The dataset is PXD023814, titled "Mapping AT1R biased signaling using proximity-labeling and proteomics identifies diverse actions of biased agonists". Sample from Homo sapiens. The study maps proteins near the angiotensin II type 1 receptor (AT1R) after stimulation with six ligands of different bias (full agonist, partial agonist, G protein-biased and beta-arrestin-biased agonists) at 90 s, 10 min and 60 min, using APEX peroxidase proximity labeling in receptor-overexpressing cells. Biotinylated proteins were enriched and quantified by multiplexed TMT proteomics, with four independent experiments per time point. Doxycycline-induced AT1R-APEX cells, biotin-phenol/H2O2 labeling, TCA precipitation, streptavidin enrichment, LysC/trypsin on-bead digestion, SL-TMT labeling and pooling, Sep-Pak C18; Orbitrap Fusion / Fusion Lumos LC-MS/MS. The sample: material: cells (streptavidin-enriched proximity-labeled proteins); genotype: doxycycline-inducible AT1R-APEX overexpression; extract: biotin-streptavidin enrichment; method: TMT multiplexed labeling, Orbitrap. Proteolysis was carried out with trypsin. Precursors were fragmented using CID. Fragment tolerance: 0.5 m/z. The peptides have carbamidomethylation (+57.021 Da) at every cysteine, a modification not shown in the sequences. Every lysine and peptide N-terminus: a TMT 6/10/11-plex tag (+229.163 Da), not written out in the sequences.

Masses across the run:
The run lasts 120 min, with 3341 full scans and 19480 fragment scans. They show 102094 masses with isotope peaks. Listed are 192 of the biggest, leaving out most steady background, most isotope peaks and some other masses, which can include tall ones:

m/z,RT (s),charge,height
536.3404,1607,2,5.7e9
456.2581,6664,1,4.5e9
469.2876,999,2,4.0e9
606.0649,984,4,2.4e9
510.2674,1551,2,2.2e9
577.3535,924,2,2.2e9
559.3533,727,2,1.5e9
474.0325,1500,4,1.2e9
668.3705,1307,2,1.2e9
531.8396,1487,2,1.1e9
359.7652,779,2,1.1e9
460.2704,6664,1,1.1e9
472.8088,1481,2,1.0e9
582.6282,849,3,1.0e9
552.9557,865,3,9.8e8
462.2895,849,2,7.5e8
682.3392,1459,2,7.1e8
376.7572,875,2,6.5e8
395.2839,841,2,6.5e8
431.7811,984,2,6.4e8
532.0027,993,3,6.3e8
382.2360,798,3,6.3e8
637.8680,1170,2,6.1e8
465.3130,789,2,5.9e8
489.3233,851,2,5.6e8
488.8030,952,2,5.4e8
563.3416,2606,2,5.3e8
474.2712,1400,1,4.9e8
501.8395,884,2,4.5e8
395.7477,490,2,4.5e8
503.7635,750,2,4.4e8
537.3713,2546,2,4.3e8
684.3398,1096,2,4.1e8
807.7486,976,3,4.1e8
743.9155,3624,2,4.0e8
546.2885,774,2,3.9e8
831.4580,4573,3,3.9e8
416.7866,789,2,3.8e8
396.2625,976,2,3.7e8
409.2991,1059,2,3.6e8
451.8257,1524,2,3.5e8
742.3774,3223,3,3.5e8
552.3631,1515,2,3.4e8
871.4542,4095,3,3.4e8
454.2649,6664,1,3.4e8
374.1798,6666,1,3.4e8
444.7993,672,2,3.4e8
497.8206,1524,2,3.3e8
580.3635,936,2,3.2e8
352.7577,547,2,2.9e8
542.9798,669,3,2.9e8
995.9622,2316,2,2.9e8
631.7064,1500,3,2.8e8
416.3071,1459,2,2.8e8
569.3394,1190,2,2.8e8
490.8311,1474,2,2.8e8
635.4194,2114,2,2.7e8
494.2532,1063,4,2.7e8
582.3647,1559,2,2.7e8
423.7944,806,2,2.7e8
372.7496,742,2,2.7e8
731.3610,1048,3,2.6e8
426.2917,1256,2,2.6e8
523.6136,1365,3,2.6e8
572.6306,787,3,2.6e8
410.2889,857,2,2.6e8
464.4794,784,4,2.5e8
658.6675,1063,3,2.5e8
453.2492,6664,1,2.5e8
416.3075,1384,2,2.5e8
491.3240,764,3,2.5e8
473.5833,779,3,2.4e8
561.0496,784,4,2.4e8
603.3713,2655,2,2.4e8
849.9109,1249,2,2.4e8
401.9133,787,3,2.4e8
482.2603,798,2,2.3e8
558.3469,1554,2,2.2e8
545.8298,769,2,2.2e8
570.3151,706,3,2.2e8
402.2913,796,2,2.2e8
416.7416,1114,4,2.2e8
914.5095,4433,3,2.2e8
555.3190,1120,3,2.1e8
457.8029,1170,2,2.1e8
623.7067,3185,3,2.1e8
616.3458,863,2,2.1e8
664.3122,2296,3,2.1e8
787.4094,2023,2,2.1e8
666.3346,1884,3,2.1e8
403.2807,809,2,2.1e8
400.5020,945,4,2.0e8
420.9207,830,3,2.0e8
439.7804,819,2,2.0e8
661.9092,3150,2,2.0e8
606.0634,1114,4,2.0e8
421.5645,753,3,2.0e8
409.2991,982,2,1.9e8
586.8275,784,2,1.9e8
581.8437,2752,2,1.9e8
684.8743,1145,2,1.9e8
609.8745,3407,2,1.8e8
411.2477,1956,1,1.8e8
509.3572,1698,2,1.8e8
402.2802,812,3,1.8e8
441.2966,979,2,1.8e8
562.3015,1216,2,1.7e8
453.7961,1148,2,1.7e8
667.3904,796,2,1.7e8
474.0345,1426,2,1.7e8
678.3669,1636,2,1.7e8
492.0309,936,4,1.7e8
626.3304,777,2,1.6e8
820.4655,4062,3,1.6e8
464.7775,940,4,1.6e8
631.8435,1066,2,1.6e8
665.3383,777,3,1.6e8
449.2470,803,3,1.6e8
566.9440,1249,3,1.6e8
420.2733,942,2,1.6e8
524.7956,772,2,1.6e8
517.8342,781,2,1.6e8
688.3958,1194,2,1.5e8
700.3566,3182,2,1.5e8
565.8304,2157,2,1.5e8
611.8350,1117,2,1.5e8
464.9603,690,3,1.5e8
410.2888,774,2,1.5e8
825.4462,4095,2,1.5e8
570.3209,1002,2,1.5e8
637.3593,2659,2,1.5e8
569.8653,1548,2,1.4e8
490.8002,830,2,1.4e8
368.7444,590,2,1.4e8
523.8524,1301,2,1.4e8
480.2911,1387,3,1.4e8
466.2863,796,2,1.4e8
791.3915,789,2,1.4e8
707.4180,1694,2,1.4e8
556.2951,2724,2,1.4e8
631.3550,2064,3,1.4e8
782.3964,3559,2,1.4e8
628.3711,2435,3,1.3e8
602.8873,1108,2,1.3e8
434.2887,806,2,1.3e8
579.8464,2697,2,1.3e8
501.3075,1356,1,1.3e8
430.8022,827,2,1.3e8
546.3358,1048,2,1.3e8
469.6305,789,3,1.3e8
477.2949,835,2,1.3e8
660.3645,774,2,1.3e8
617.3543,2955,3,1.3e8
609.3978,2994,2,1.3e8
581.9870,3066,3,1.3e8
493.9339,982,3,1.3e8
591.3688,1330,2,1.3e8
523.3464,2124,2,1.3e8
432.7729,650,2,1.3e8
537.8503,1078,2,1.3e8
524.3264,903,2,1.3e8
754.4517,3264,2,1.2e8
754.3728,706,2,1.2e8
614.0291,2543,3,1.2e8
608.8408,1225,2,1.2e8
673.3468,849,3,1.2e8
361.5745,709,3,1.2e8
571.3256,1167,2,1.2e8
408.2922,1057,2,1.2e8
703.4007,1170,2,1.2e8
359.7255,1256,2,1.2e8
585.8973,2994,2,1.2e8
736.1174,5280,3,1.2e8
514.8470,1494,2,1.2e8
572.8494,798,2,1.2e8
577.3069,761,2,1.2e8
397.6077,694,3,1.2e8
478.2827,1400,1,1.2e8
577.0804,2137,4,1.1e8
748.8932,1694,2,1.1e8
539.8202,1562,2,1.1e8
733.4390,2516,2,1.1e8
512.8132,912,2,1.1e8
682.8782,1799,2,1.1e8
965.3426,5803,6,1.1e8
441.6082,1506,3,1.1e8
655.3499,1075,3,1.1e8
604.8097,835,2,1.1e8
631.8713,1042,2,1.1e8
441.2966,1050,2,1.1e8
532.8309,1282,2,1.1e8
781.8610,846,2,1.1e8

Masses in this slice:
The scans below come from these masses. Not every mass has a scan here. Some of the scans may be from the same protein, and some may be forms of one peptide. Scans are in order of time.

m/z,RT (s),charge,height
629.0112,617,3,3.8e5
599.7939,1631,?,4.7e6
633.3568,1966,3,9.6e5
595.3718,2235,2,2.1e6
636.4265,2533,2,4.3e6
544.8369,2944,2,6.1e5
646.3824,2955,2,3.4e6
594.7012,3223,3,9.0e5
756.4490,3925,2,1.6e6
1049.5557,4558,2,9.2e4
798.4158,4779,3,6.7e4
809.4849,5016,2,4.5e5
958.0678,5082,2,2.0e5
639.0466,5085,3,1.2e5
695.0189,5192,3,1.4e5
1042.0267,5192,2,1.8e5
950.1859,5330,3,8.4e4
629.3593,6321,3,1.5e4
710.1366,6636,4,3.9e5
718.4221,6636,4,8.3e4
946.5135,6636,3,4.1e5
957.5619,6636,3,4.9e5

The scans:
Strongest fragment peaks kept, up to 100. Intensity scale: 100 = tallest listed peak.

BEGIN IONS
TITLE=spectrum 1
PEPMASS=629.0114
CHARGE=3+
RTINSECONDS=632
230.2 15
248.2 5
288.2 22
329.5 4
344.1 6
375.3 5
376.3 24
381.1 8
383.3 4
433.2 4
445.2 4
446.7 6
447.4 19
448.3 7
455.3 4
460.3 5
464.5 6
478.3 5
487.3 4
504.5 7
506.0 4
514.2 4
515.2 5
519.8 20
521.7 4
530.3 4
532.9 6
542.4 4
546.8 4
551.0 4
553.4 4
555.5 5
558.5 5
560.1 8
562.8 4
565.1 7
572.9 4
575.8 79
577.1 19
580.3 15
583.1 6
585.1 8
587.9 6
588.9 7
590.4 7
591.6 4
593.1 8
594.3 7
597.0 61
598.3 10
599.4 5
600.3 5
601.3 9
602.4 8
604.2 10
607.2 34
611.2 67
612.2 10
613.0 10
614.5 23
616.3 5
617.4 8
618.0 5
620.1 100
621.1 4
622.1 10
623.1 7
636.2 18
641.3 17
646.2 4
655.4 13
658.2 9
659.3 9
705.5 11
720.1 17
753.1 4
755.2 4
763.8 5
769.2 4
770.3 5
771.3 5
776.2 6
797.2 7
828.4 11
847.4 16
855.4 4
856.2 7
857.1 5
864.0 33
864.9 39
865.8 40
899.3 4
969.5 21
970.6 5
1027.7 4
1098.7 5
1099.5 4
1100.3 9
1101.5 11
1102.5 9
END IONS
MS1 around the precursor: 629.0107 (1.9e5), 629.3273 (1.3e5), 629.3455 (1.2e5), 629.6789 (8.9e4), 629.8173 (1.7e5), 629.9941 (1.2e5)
Best match: NTGRPPGEAAEEAK
Reliability: very strong, 99%
Other contenders: none found
Explained peaks:
y1: 376.3
y2: 447.4
y4: 705.5
y6: 847.4
y10(2+): 614.5
b1: 344.1
b2: 445.2
b8(2+): 519.8
b11(2+): 655.4
b12(2+): 720.1
b4-NH3: 641.3
y2 iso1: 448.3

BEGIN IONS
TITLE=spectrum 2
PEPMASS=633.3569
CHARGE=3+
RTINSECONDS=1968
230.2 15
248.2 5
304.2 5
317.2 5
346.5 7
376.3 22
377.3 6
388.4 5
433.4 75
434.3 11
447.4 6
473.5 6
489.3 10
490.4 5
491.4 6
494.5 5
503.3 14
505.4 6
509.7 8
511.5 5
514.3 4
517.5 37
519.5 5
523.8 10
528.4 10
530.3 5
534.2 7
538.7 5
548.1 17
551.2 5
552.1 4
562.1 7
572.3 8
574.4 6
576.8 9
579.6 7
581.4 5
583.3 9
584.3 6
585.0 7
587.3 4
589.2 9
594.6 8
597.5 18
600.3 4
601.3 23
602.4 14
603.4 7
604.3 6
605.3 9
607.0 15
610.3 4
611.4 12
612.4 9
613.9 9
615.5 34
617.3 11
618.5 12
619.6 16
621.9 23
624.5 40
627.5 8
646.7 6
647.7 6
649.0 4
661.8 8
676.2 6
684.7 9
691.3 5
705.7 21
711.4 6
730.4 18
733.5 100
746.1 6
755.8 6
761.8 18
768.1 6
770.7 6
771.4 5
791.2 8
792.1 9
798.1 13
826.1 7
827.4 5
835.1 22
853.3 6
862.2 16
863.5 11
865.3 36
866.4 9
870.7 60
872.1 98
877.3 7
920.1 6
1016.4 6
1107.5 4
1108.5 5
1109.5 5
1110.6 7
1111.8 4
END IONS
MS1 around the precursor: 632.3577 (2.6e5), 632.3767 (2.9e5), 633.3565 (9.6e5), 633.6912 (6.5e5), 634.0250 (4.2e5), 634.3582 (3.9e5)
Best match: SATLQFRPGYDGK
Reliability: very strong, 99%
Other contenders: none found
Explained peaks:
y1: 376.3
y3: 548.1
y4: 711.4
y6: 865.3
y8(2+): 585.0
y10(2+): 705.7
b1: 317.2
b3: 489.3
b5: 730.4
b7(2+): 517.5
b11(2+): 733.5
b12(2+): 761.8
y3-H2O: 530.3
y2 or y6(2+): 433.4
prec-H2O(3+): 627.5
y1 iso1: 377.3
y6 iso1: 866.4

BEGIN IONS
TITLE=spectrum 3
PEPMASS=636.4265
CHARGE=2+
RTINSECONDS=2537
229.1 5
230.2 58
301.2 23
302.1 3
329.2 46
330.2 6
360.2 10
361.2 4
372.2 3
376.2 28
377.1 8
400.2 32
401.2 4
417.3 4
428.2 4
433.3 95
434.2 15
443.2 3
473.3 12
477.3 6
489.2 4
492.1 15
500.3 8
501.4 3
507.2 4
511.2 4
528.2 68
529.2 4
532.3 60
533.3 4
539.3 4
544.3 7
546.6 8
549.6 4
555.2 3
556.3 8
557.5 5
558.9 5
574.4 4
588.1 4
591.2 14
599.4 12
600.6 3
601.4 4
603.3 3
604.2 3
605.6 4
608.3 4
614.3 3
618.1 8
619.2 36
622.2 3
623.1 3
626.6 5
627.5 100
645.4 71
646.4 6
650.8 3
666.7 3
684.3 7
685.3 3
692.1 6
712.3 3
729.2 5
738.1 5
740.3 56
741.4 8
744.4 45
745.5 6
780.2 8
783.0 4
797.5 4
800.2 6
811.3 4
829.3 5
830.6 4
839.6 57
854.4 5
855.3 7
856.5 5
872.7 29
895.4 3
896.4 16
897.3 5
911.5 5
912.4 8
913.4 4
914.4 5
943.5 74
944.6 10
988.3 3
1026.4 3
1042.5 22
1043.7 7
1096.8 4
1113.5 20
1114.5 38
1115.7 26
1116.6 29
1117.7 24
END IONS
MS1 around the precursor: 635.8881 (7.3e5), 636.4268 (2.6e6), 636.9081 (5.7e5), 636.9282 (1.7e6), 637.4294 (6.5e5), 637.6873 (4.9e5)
Best match: VAQVLVGK
Reliability: very strong, 99%
Other contenders: none found
Explained peaks:
y1: 376.2
y2: 433.3
y3: 532.3
y4: 645.4
y5: 744.4
y6: 872.7
y7: 943.5
b1: 329.2
b2: 400.2
b3: 528.2
b5: 740.3
b6: 839.6
b7: 896.4
b3-NH3: 511.2
a1: 301.2
a2: 372.2
a3: 500.3
prec-H2O(2+): 627.5
y1 iso1: 377.1
b2 iso1: 401.2
y2 iso1: 434.2
b3 iso1: 529.2
y3 iso1: 533.3
y4 iso1: 646.4
b5 iso1: 741.4
y5 iso1: 745.5
b7 iso1: 897.3
y7 iso1: 944.6

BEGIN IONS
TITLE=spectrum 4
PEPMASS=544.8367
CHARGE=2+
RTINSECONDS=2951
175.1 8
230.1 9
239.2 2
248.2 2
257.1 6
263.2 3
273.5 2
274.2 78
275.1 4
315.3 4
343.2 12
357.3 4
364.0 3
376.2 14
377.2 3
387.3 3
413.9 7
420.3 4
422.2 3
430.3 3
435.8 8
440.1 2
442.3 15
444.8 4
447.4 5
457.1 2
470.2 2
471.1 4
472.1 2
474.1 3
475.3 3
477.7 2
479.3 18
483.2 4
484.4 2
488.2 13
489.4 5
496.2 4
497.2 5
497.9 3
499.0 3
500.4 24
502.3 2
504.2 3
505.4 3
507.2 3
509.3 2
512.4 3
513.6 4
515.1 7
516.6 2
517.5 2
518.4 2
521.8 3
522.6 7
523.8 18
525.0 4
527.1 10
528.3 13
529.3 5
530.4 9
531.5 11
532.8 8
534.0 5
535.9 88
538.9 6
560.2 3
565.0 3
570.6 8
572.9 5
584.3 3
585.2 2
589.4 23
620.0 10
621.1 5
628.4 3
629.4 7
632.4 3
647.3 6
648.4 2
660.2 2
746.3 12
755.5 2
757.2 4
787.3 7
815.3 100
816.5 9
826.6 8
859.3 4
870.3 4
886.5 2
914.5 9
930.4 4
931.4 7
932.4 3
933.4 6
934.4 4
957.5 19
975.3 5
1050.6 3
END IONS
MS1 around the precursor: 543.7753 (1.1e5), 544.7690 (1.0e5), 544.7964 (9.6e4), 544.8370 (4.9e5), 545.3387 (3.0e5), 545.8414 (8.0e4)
Best match: LVFPEVR
Reliability: strong, 85%
Other contenders: none found
Explained peaks:
y1: 175.1
y2: 274.2
y4: 500.4
y5: 647.3
y6: 746.3
b1: 343.2
b2: 442.3
b3: 589.4
b5: 815.3
b6: 914.5
y2-NH3: 257.1
prec-H2O(2+): 535.9
y5 iso1: 648.4
b5 iso1: 816.5

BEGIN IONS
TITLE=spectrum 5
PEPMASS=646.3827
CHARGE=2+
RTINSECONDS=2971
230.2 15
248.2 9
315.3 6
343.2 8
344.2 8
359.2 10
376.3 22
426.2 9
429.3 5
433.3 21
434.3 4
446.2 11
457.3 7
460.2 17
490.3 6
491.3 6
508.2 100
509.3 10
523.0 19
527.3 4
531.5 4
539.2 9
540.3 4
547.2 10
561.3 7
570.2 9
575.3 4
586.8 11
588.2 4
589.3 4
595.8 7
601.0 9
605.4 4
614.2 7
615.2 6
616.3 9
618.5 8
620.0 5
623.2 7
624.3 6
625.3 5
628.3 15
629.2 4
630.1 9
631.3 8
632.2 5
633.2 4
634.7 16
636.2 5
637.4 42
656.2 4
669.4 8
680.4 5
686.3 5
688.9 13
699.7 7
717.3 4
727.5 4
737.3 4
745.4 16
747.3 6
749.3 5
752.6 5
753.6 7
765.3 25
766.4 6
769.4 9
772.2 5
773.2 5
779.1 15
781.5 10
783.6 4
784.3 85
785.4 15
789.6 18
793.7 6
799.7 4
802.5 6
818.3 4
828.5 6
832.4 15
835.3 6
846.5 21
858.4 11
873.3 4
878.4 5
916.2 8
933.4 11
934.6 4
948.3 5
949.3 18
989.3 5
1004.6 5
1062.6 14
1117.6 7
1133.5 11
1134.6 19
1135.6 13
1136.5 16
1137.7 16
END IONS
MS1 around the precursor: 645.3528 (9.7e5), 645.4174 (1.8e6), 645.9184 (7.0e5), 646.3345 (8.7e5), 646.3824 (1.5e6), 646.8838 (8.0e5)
Best match: NILVDYGLR
Reliability: very strong, 98%
Other contenders: none found
Explained peaks:
y4: 508.2
y5: 623.2
y7: 835.3
b2: 457.3
b3: 570.2
b4: 669.4
b5: 784.3
b7: 1004.6
b8: 1117.6
a2: 429.3
prec-H2O(2+): 637.4
y4 iso1: 509.3
b5 iso1: 785.4

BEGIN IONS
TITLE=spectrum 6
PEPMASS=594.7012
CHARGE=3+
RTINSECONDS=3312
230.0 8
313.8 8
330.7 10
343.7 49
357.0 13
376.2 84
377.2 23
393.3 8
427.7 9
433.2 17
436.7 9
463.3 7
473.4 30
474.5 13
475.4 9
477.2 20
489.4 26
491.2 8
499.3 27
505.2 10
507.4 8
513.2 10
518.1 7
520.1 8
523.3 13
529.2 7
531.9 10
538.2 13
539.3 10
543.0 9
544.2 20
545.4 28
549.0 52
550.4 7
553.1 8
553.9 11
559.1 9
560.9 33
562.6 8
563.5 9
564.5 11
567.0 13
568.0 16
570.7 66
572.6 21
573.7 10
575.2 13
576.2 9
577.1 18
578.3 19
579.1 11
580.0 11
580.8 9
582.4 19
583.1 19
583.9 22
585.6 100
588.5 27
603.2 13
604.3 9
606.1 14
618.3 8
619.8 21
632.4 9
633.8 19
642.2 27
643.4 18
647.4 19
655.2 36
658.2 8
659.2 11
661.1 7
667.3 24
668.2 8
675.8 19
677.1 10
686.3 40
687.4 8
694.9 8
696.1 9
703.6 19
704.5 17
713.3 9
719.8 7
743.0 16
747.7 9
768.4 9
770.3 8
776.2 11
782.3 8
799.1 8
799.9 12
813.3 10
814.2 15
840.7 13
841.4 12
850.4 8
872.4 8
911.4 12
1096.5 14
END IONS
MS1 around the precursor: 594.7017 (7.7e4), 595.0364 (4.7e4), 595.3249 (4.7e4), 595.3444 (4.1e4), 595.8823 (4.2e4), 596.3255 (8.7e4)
Best match: no reliable match

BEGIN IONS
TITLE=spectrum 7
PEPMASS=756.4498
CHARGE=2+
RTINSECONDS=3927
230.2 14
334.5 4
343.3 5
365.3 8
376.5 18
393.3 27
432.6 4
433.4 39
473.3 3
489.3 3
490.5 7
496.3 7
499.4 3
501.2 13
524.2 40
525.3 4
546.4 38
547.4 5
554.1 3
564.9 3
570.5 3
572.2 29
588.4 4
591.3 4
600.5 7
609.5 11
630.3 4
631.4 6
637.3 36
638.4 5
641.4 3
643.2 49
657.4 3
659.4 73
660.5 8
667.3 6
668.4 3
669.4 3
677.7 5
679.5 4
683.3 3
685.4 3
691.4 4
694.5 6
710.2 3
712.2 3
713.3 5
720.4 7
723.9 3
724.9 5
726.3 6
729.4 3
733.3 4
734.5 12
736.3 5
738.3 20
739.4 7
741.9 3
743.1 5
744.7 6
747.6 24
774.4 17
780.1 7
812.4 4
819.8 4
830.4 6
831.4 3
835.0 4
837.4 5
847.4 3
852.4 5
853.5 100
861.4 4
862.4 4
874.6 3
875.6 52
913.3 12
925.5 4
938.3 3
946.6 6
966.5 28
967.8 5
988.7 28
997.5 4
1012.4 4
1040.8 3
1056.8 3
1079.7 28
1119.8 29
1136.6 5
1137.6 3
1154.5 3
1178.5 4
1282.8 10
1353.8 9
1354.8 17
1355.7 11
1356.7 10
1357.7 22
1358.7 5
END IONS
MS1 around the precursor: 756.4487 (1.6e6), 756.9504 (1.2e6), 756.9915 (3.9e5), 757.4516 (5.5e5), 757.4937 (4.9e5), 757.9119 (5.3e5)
Best match: YMITDIIGK
Reliability: very strong, 99%
Other contenders: none found
Explained peaks:
y1: 376.5
y2: 433.4
y3: 546.4
y4: 659.4
y5: 774.4
y6: 875.6
y7: 988.7
y8: 1119.8
b1: 393.3
b2: 524.2
b3: 637.3
b4: 738.3
b5: 853.5
b6: 966.5
b7: 1079.7
b8: 1136.6
b4-H2O: 720.4
a1: 365.3
a2: 496.3
a3: 609.5
prec-H2O(2+): 747.6
b2 iso1: 525.3
y3 iso1: 547.4
b3 iso1: 638.4
y4 iso1: 660.5
b4 iso1: 739.4
b8 iso1: 1137.6

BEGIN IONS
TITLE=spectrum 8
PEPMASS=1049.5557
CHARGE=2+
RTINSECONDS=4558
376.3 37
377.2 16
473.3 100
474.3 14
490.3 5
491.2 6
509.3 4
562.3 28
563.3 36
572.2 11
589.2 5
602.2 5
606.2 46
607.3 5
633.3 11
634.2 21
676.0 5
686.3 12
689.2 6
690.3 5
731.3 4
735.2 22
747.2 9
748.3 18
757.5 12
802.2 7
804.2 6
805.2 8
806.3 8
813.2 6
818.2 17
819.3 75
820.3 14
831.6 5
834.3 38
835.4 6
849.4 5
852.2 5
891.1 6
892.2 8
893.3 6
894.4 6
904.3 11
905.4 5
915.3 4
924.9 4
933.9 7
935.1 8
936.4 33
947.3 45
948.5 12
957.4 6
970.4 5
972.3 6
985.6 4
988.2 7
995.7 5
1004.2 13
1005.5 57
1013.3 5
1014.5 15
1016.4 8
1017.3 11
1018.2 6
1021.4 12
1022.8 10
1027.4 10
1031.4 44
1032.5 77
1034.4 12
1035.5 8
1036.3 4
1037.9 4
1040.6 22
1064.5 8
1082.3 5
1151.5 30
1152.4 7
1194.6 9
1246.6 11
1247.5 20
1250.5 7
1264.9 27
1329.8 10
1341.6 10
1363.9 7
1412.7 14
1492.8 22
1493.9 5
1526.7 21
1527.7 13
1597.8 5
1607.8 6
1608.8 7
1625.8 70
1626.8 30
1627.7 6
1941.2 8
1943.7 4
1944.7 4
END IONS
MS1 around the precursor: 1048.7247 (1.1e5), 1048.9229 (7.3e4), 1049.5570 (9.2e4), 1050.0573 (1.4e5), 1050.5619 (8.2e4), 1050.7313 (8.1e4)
Best match: NFDEVISCFANVPK
Reliability: very strong, 99%
Other contenders: none found
Explained peaks:
y1: 376.3
y2: 473.3
y3: 572.2
y4: 686.3
y5: 757.5
y6: 904.3
y7: 1064.5
y8: 1151.5
y9: 1264.9
y9(2+): 633.3
y10: 1363.9
y11: 1492.8
y11(2+): 747.2
b2: 491.2
b3: 606.2
b4: 735.2
b5: 834.3
b6: 947.3
b7: 1034.4
b8: 1194.6
b9: 1341.6
b10: 1412.7
b11: 1526.7
b12: 1625.8
y9-H2O: 1246.6
b3-NH3: 589.2
b7-H2O: 1016.4
b7-NH3: 1017.3
a12: 1597.8
prec-H2O(2+): 1040.6
b3 iso1: 607.3
b5 iso1: 835.4
y6 iso1: 905.4
b6 iso1: 948.5
b7-NH3 iso1: 1018.2
b7 iso1: 1035.5
y8 iso1: 1152.4
y11 iso1: 1493.9
b11 iso1: 1527.7
b12 iso1: 1626.8

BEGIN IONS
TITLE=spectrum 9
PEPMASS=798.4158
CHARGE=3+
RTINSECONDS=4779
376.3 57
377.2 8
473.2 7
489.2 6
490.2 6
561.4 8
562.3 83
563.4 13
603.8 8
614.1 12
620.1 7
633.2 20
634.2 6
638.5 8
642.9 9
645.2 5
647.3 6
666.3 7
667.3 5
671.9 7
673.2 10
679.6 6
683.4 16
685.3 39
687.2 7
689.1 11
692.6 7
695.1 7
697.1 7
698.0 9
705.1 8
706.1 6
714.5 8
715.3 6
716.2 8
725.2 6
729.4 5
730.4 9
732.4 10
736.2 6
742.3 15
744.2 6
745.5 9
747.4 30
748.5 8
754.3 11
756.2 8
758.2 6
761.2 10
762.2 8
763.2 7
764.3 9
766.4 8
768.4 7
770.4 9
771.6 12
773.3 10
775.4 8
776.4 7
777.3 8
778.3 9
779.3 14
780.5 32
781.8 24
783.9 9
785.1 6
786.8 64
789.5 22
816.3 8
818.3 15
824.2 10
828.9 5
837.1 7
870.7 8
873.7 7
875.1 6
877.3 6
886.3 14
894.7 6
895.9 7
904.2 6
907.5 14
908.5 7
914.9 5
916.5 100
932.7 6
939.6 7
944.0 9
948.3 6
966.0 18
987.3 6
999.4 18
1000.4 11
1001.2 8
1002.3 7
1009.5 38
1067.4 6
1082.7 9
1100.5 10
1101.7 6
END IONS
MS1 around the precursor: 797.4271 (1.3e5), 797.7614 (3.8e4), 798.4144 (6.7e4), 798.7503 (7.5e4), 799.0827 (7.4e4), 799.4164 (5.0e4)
Best match: no confident match

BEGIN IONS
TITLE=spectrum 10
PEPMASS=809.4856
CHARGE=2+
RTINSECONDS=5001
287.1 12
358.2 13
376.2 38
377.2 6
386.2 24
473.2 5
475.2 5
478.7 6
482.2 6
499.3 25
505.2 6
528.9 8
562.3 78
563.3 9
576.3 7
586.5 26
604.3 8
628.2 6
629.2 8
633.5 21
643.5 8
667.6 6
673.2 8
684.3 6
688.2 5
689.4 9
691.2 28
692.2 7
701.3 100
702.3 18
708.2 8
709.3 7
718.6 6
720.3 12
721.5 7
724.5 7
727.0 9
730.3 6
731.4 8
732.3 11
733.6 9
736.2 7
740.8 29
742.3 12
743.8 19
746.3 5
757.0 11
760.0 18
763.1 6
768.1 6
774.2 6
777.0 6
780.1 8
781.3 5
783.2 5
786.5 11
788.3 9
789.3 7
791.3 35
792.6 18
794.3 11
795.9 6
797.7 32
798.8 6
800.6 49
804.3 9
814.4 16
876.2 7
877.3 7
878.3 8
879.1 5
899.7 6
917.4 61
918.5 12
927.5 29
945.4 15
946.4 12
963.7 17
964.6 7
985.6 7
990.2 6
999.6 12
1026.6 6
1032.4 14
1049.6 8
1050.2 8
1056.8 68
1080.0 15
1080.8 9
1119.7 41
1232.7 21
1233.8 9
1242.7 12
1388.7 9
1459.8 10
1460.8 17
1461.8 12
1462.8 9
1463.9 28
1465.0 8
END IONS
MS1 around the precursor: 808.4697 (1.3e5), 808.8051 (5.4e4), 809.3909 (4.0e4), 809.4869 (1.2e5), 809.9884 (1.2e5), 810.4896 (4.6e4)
Best match: GVISDILEWK
Reliability: very strong, 99%
Other contenders: none found
Explained peaks:
y1: 376.2
y2: 562.3
y3: 691.2
y4: 804.3
y5: 917.4
y6: 1032.4
y7: 1119.7
y8: 1232.7
b1: 287.1
b2: 386.2
b3: 499.3
b4: 586.5
b5: 701.3
b6: 814.4
b7: 927.5
b8: 1056.8
b9: 1242.7
a2 or y1-H2O: 358.2
y4-H2O or a6: 786.5
prec-H2O(2+): 800.6
y1 iso1: 377.2
y2 iso1: 563.3
y3 iso1: 692.2
b5 iso1: 702.3
y5 iso1: 918.5
y8 iso1: 1233.8

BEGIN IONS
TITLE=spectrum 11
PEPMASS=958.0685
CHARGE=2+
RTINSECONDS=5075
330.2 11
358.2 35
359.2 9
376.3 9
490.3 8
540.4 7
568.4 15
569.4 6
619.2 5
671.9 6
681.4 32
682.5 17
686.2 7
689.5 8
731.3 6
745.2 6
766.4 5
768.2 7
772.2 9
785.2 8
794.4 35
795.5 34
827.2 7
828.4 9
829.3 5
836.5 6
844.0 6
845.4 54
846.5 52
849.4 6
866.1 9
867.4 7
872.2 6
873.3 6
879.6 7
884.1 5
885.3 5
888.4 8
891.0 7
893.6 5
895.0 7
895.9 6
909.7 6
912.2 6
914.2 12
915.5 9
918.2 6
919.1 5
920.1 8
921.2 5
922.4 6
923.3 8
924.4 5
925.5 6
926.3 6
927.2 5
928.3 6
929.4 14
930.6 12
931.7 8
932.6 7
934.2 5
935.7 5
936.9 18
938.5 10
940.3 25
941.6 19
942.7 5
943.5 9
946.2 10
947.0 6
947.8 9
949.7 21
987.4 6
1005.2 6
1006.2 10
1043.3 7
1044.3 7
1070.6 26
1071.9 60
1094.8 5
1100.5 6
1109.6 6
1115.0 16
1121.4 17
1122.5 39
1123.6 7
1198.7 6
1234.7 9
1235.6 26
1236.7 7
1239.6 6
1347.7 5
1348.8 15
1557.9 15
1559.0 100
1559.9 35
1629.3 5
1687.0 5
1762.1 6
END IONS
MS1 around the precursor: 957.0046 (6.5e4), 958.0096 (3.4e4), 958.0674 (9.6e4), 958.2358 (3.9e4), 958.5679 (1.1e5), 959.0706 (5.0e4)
Best match: QPILIYIPPYAELR
Reliability: strong, 90%
Other contenders: none found
Explained peaks:
y7: 845.4
y9: 1121.4
y10: 1234.7
y11: 1347.7
y13: 1557.9
b1: 358.2
b3: 568.4
b4: 681.4
b5: 794.4
b7: 1070.6
y7-NH3: 828.4
a1: 330.2
a3: 540.4
a5: 766.4
a6: 929.4
b6-NH3 or y8-H2O: 940.3
b1 iso1: 359.2
b3 iso1: 569.4
b4 iso1: 682.5
y7-NH3 iso1: 829.3

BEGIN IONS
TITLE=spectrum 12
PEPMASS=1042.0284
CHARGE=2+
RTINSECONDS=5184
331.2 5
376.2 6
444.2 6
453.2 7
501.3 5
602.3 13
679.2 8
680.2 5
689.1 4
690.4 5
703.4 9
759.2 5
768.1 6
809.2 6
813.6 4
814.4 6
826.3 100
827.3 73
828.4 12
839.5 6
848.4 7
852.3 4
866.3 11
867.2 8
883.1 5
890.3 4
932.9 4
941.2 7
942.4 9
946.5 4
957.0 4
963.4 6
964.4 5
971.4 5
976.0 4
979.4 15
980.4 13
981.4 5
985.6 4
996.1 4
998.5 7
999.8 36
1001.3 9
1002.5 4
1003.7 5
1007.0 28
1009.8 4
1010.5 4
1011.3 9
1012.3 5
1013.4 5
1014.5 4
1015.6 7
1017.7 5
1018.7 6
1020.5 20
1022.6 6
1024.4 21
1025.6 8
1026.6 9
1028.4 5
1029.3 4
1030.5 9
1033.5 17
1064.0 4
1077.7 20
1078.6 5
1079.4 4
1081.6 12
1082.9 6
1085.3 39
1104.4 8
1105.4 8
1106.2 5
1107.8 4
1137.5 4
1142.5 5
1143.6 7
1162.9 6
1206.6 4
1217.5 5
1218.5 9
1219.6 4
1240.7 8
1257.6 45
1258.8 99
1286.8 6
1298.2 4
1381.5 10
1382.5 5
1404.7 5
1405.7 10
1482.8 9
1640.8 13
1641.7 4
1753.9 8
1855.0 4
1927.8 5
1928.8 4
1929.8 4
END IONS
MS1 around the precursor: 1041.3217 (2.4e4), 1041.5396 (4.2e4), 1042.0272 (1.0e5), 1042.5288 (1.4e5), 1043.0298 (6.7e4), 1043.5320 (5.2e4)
Best match: TLGTTYIYDFPEMFR
Reliability: very strong, 99%
Other contenders: none found
Explained peaks:
y3: 453.2
y5: 679.2
y6: 826.3
y7: 941.2
y8: 1104.4
y9: 1217.5
b1: 331.2
b2: 444.2
b3: 501.3
b4: 602.3
b5: 703.4
b6: 866.3
b7: 979.4
b8: 1142.5
b9: 1257.6
b10: 1404.7
y6-NH3: 809.2
b6-H2O: 848.4

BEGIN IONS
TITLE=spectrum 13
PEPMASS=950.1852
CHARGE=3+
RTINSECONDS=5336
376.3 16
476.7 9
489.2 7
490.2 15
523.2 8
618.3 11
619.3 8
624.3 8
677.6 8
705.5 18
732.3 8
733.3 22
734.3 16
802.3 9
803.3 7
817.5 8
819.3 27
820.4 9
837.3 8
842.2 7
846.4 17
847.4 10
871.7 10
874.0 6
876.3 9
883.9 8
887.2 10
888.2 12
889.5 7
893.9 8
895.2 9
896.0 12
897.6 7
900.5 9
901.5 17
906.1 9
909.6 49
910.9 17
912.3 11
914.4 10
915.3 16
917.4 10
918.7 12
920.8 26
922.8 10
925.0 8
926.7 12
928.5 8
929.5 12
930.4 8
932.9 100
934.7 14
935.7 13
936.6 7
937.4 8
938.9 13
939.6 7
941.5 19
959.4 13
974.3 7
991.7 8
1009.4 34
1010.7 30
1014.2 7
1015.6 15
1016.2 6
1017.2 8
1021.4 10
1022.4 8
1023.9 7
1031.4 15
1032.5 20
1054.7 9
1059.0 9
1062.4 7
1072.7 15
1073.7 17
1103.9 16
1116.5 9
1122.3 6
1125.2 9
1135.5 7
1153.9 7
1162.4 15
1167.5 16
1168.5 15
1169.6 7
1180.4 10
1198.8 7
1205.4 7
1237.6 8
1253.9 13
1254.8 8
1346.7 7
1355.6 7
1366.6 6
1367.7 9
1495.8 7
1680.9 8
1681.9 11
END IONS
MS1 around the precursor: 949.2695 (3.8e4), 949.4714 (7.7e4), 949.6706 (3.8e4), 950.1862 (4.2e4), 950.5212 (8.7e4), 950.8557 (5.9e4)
Best match: LFQDLYPFIQGEHVLNSQNK
Reliability: very strong, 99%
Other contenders: none found
Explained peaks:
y1: 376.3
y4: 705.5
y5: 819.3
y7: 1031.4
y8: 1168.5
y10(2+): 677.6
y13(2+): 871.7
y16(2+): 1059.0
y19(2+): 1253.9
b4: 733.3
b5: 846.4
b6: 1009.4
b9: 1366.6
b12: 1680.9
b13(2+): 909.6
b14(2+): 959.4
b15(2+): 1015.6
b16(2+): 1072.7
y5-NH3: 802.3
b13-H2O(2+): 900.5
y2 or b2: 490.2
y3 or b3: 618.3
y17(2+) or b17(2+): 1116.5
y18(2+) or b18(2+): 1180.4
y5 iso1: 820.4
b5 iso1: 847.4
y8 iso1: 1169.6

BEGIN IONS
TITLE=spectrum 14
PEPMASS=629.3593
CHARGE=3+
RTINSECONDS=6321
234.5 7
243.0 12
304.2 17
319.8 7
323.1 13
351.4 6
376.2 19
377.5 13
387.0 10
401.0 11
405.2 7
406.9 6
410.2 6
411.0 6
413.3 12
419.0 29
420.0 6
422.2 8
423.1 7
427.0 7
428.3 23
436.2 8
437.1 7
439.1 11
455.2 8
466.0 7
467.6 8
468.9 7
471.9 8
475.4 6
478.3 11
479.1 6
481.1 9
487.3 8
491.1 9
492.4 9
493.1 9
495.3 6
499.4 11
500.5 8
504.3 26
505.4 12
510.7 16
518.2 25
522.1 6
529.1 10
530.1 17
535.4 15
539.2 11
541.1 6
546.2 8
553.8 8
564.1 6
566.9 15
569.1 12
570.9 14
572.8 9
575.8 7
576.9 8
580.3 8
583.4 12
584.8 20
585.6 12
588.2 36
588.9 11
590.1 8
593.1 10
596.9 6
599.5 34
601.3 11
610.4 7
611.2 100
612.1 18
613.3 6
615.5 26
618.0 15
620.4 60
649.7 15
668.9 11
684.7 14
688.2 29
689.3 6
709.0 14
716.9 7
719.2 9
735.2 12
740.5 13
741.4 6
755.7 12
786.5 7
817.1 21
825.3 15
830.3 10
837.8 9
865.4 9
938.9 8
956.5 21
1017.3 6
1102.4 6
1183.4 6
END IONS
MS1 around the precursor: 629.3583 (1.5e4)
Best match: QQLLLMLEGLVDER
Reliability: very strong, 99%
Other contenders: none found
Explained peaks:
y2: 304.2
y3: 419.0
y4: 518.2
y6: 688.2
y7: 817.1
y10(2+): 588.2
b5: 825.3
b6: 956.5
b7(2+): 535.4
b10(2+): 684.7
b8(2+) or b3: 599.5
y3 iso1: 420.0
y6 iso1: 689.3

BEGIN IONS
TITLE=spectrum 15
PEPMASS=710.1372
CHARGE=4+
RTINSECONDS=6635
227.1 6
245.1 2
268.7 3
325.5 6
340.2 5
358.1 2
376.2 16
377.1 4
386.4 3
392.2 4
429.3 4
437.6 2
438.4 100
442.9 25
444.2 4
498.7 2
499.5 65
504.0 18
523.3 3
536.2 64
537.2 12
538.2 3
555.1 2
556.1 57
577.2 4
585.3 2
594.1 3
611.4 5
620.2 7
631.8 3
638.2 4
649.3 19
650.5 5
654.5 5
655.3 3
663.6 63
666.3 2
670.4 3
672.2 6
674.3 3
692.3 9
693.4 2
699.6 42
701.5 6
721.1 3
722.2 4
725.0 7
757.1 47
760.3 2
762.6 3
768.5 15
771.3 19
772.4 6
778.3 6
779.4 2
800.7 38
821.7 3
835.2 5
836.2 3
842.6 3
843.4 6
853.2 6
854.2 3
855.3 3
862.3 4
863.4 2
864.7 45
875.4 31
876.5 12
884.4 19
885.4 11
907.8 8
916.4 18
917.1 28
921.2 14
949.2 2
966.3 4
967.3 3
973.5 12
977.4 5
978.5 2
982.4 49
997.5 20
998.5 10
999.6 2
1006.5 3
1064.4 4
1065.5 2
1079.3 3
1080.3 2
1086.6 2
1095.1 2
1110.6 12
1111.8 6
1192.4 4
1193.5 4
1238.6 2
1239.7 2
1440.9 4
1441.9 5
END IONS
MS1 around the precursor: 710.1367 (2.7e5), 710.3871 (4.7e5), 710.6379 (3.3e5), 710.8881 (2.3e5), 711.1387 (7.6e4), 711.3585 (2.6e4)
Best match: EELAVLLLQSDPFFMPEICK
Reliability: very strong, 99%
Other contenders: none found
Explained peaks:
y1: 376.2
y2: 536.2
y3: 649.3
y4: 778.3
y5: 875.4
y5(2+): 438.4
y6: 1006.5
y6(2+): 504.0
y9(2+): 699.6
y10(2+): 757.1
y11(2+): 800.7
y12(2+): 864.7
y13(2+): 921.2
y14(2+): 977.4
b5: 771.3
b6: 884.4
b6(2+): 442.9
b7: 997.5
b7(2+): 499.5
b8: 1110.6
b9: 1238.6
b10(2+): 663.6
b14(2+): 916.4
b15(2+): 982.4
y1-H2O: 358.1
b15-H2O(2+) or b15-NH3(2+): 973.5
y1 iso1: 377.1
y2 iso1: 537.2
y3 iso1: 650.5
b5 iso1: 772.4
y4 iso1: 779.4
y5 iso1: 876.5
b6 iso1: 885.4
b7 iso1: 998.5
b8 iso1: 1111.8
b9 iso1: 1239.7

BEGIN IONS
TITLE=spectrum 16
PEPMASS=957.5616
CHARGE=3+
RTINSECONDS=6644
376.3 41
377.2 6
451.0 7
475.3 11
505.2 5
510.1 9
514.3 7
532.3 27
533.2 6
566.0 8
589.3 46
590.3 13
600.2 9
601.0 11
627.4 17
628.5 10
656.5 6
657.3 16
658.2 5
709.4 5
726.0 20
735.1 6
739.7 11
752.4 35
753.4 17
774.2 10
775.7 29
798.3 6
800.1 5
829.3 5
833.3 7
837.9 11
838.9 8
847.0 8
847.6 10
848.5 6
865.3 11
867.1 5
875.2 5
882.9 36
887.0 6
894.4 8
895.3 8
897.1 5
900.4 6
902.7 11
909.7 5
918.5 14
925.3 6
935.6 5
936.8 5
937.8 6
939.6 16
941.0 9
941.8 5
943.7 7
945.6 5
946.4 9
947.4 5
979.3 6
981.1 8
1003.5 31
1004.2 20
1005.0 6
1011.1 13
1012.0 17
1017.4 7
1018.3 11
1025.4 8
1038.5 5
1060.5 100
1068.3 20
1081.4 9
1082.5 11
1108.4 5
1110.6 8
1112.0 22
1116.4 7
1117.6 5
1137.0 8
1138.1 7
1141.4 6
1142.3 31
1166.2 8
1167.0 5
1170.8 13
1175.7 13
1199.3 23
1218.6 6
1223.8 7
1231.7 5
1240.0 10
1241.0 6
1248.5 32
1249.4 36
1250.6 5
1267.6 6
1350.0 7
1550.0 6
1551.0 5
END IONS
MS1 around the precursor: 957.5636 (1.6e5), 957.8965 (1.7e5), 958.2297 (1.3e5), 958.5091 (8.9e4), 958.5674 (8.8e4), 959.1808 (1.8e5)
Best match: GQVLPADSLLNLVDVELIYGGVK
Reliability: very strong, 99%
Other contenders: none found
Explained peaks:
y1: 376.3
y2: 475.3
y3: 532.3
y4: 589.3
y5: 752.4
y6: 865.3
y16(2+): 981.1
y17(2+): 1038.5
b4: 627.4
b9: 1110.6
b12(2+): 726.0
b13: 1550.0
b13(2+): 775.7
b15(2+): 882.9
b17(2+): 1003.5
b18(2+): 1060.5
b22(2+): 1248.5
y1 iso1: 377.2
y3 iso1: 533.2
y4 iso1: 590.3
y5 iso1: 753.4
b13 iso1: 1551.0

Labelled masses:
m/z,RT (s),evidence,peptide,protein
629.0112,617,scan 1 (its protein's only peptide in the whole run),NTGRPPGEAAEEAK,HECA (rests on one peptide)
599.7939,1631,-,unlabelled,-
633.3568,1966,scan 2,SATLQFRPGYDGK,SDK1
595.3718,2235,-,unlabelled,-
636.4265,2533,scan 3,VAQVLVGK,ZC3HAV1
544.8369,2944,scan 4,LVFPEVR,SDK1
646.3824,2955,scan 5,NILVDYGLR,ACACB
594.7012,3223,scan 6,unlabelled,-
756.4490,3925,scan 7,YMITDIIGK,ACACB
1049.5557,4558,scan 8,NFDEVISCFANVPK,ACACB
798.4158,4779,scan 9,unlabelled,-
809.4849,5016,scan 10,GVISDILEWK,ACACB
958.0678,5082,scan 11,QPILIYIPPYAELR,ACACB
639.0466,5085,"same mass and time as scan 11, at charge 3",QPILIYIPPYAELR,ACACB
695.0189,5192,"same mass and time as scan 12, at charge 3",TLGTTYIYDFPEMFR,ACACB
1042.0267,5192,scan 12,TLGTTYIYDFPEMFR,ACACB
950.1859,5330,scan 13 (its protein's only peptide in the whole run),LFQDLYPFIQGEHVLNSQNK,JCAD (rests on one peptide)
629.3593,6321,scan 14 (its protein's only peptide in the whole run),QQLLLMLEGLVDER,PDE4DIP (rests on one peptide)
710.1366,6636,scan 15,EELAVLLLQSDPFFMPEICK,ZC3HAV1
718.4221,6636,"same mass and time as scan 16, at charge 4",GQVLPADSLLNLVDVELIYGGVK,ACACB
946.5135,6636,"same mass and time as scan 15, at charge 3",EELAVLLLQSDPFFMPEICK,ZC3HAV1
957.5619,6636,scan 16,GQVLPADSLLNLVDVELIYGGVK,ACACB

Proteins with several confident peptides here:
- Scans 2 and 4: 2 peptides of Protein sidekick-1 (SDK1, Q7Z5N4). These scans cover residues 1085-1097 and 1384-1390 of its 2213 residues.
- Scans 3 and 15: 2 peptides of Zinc finger CCCH-type antiviral protein 1 (ZC3HAV1, Q7Z2W4). These scans cover residues 132-151 and 842-849 of its 902 residues.
- Scans 5, 7, 8, 10, 11, 12 and 16: 7 peptides of Acetyl-CoA carboxylase 2 (ACACB, O00763). These scans cover residues 801-823, 1381-1394, 1451-1459, 1711-1725, 1891-1899, 2187-2200 and 2311-2320 of its 2458 residues.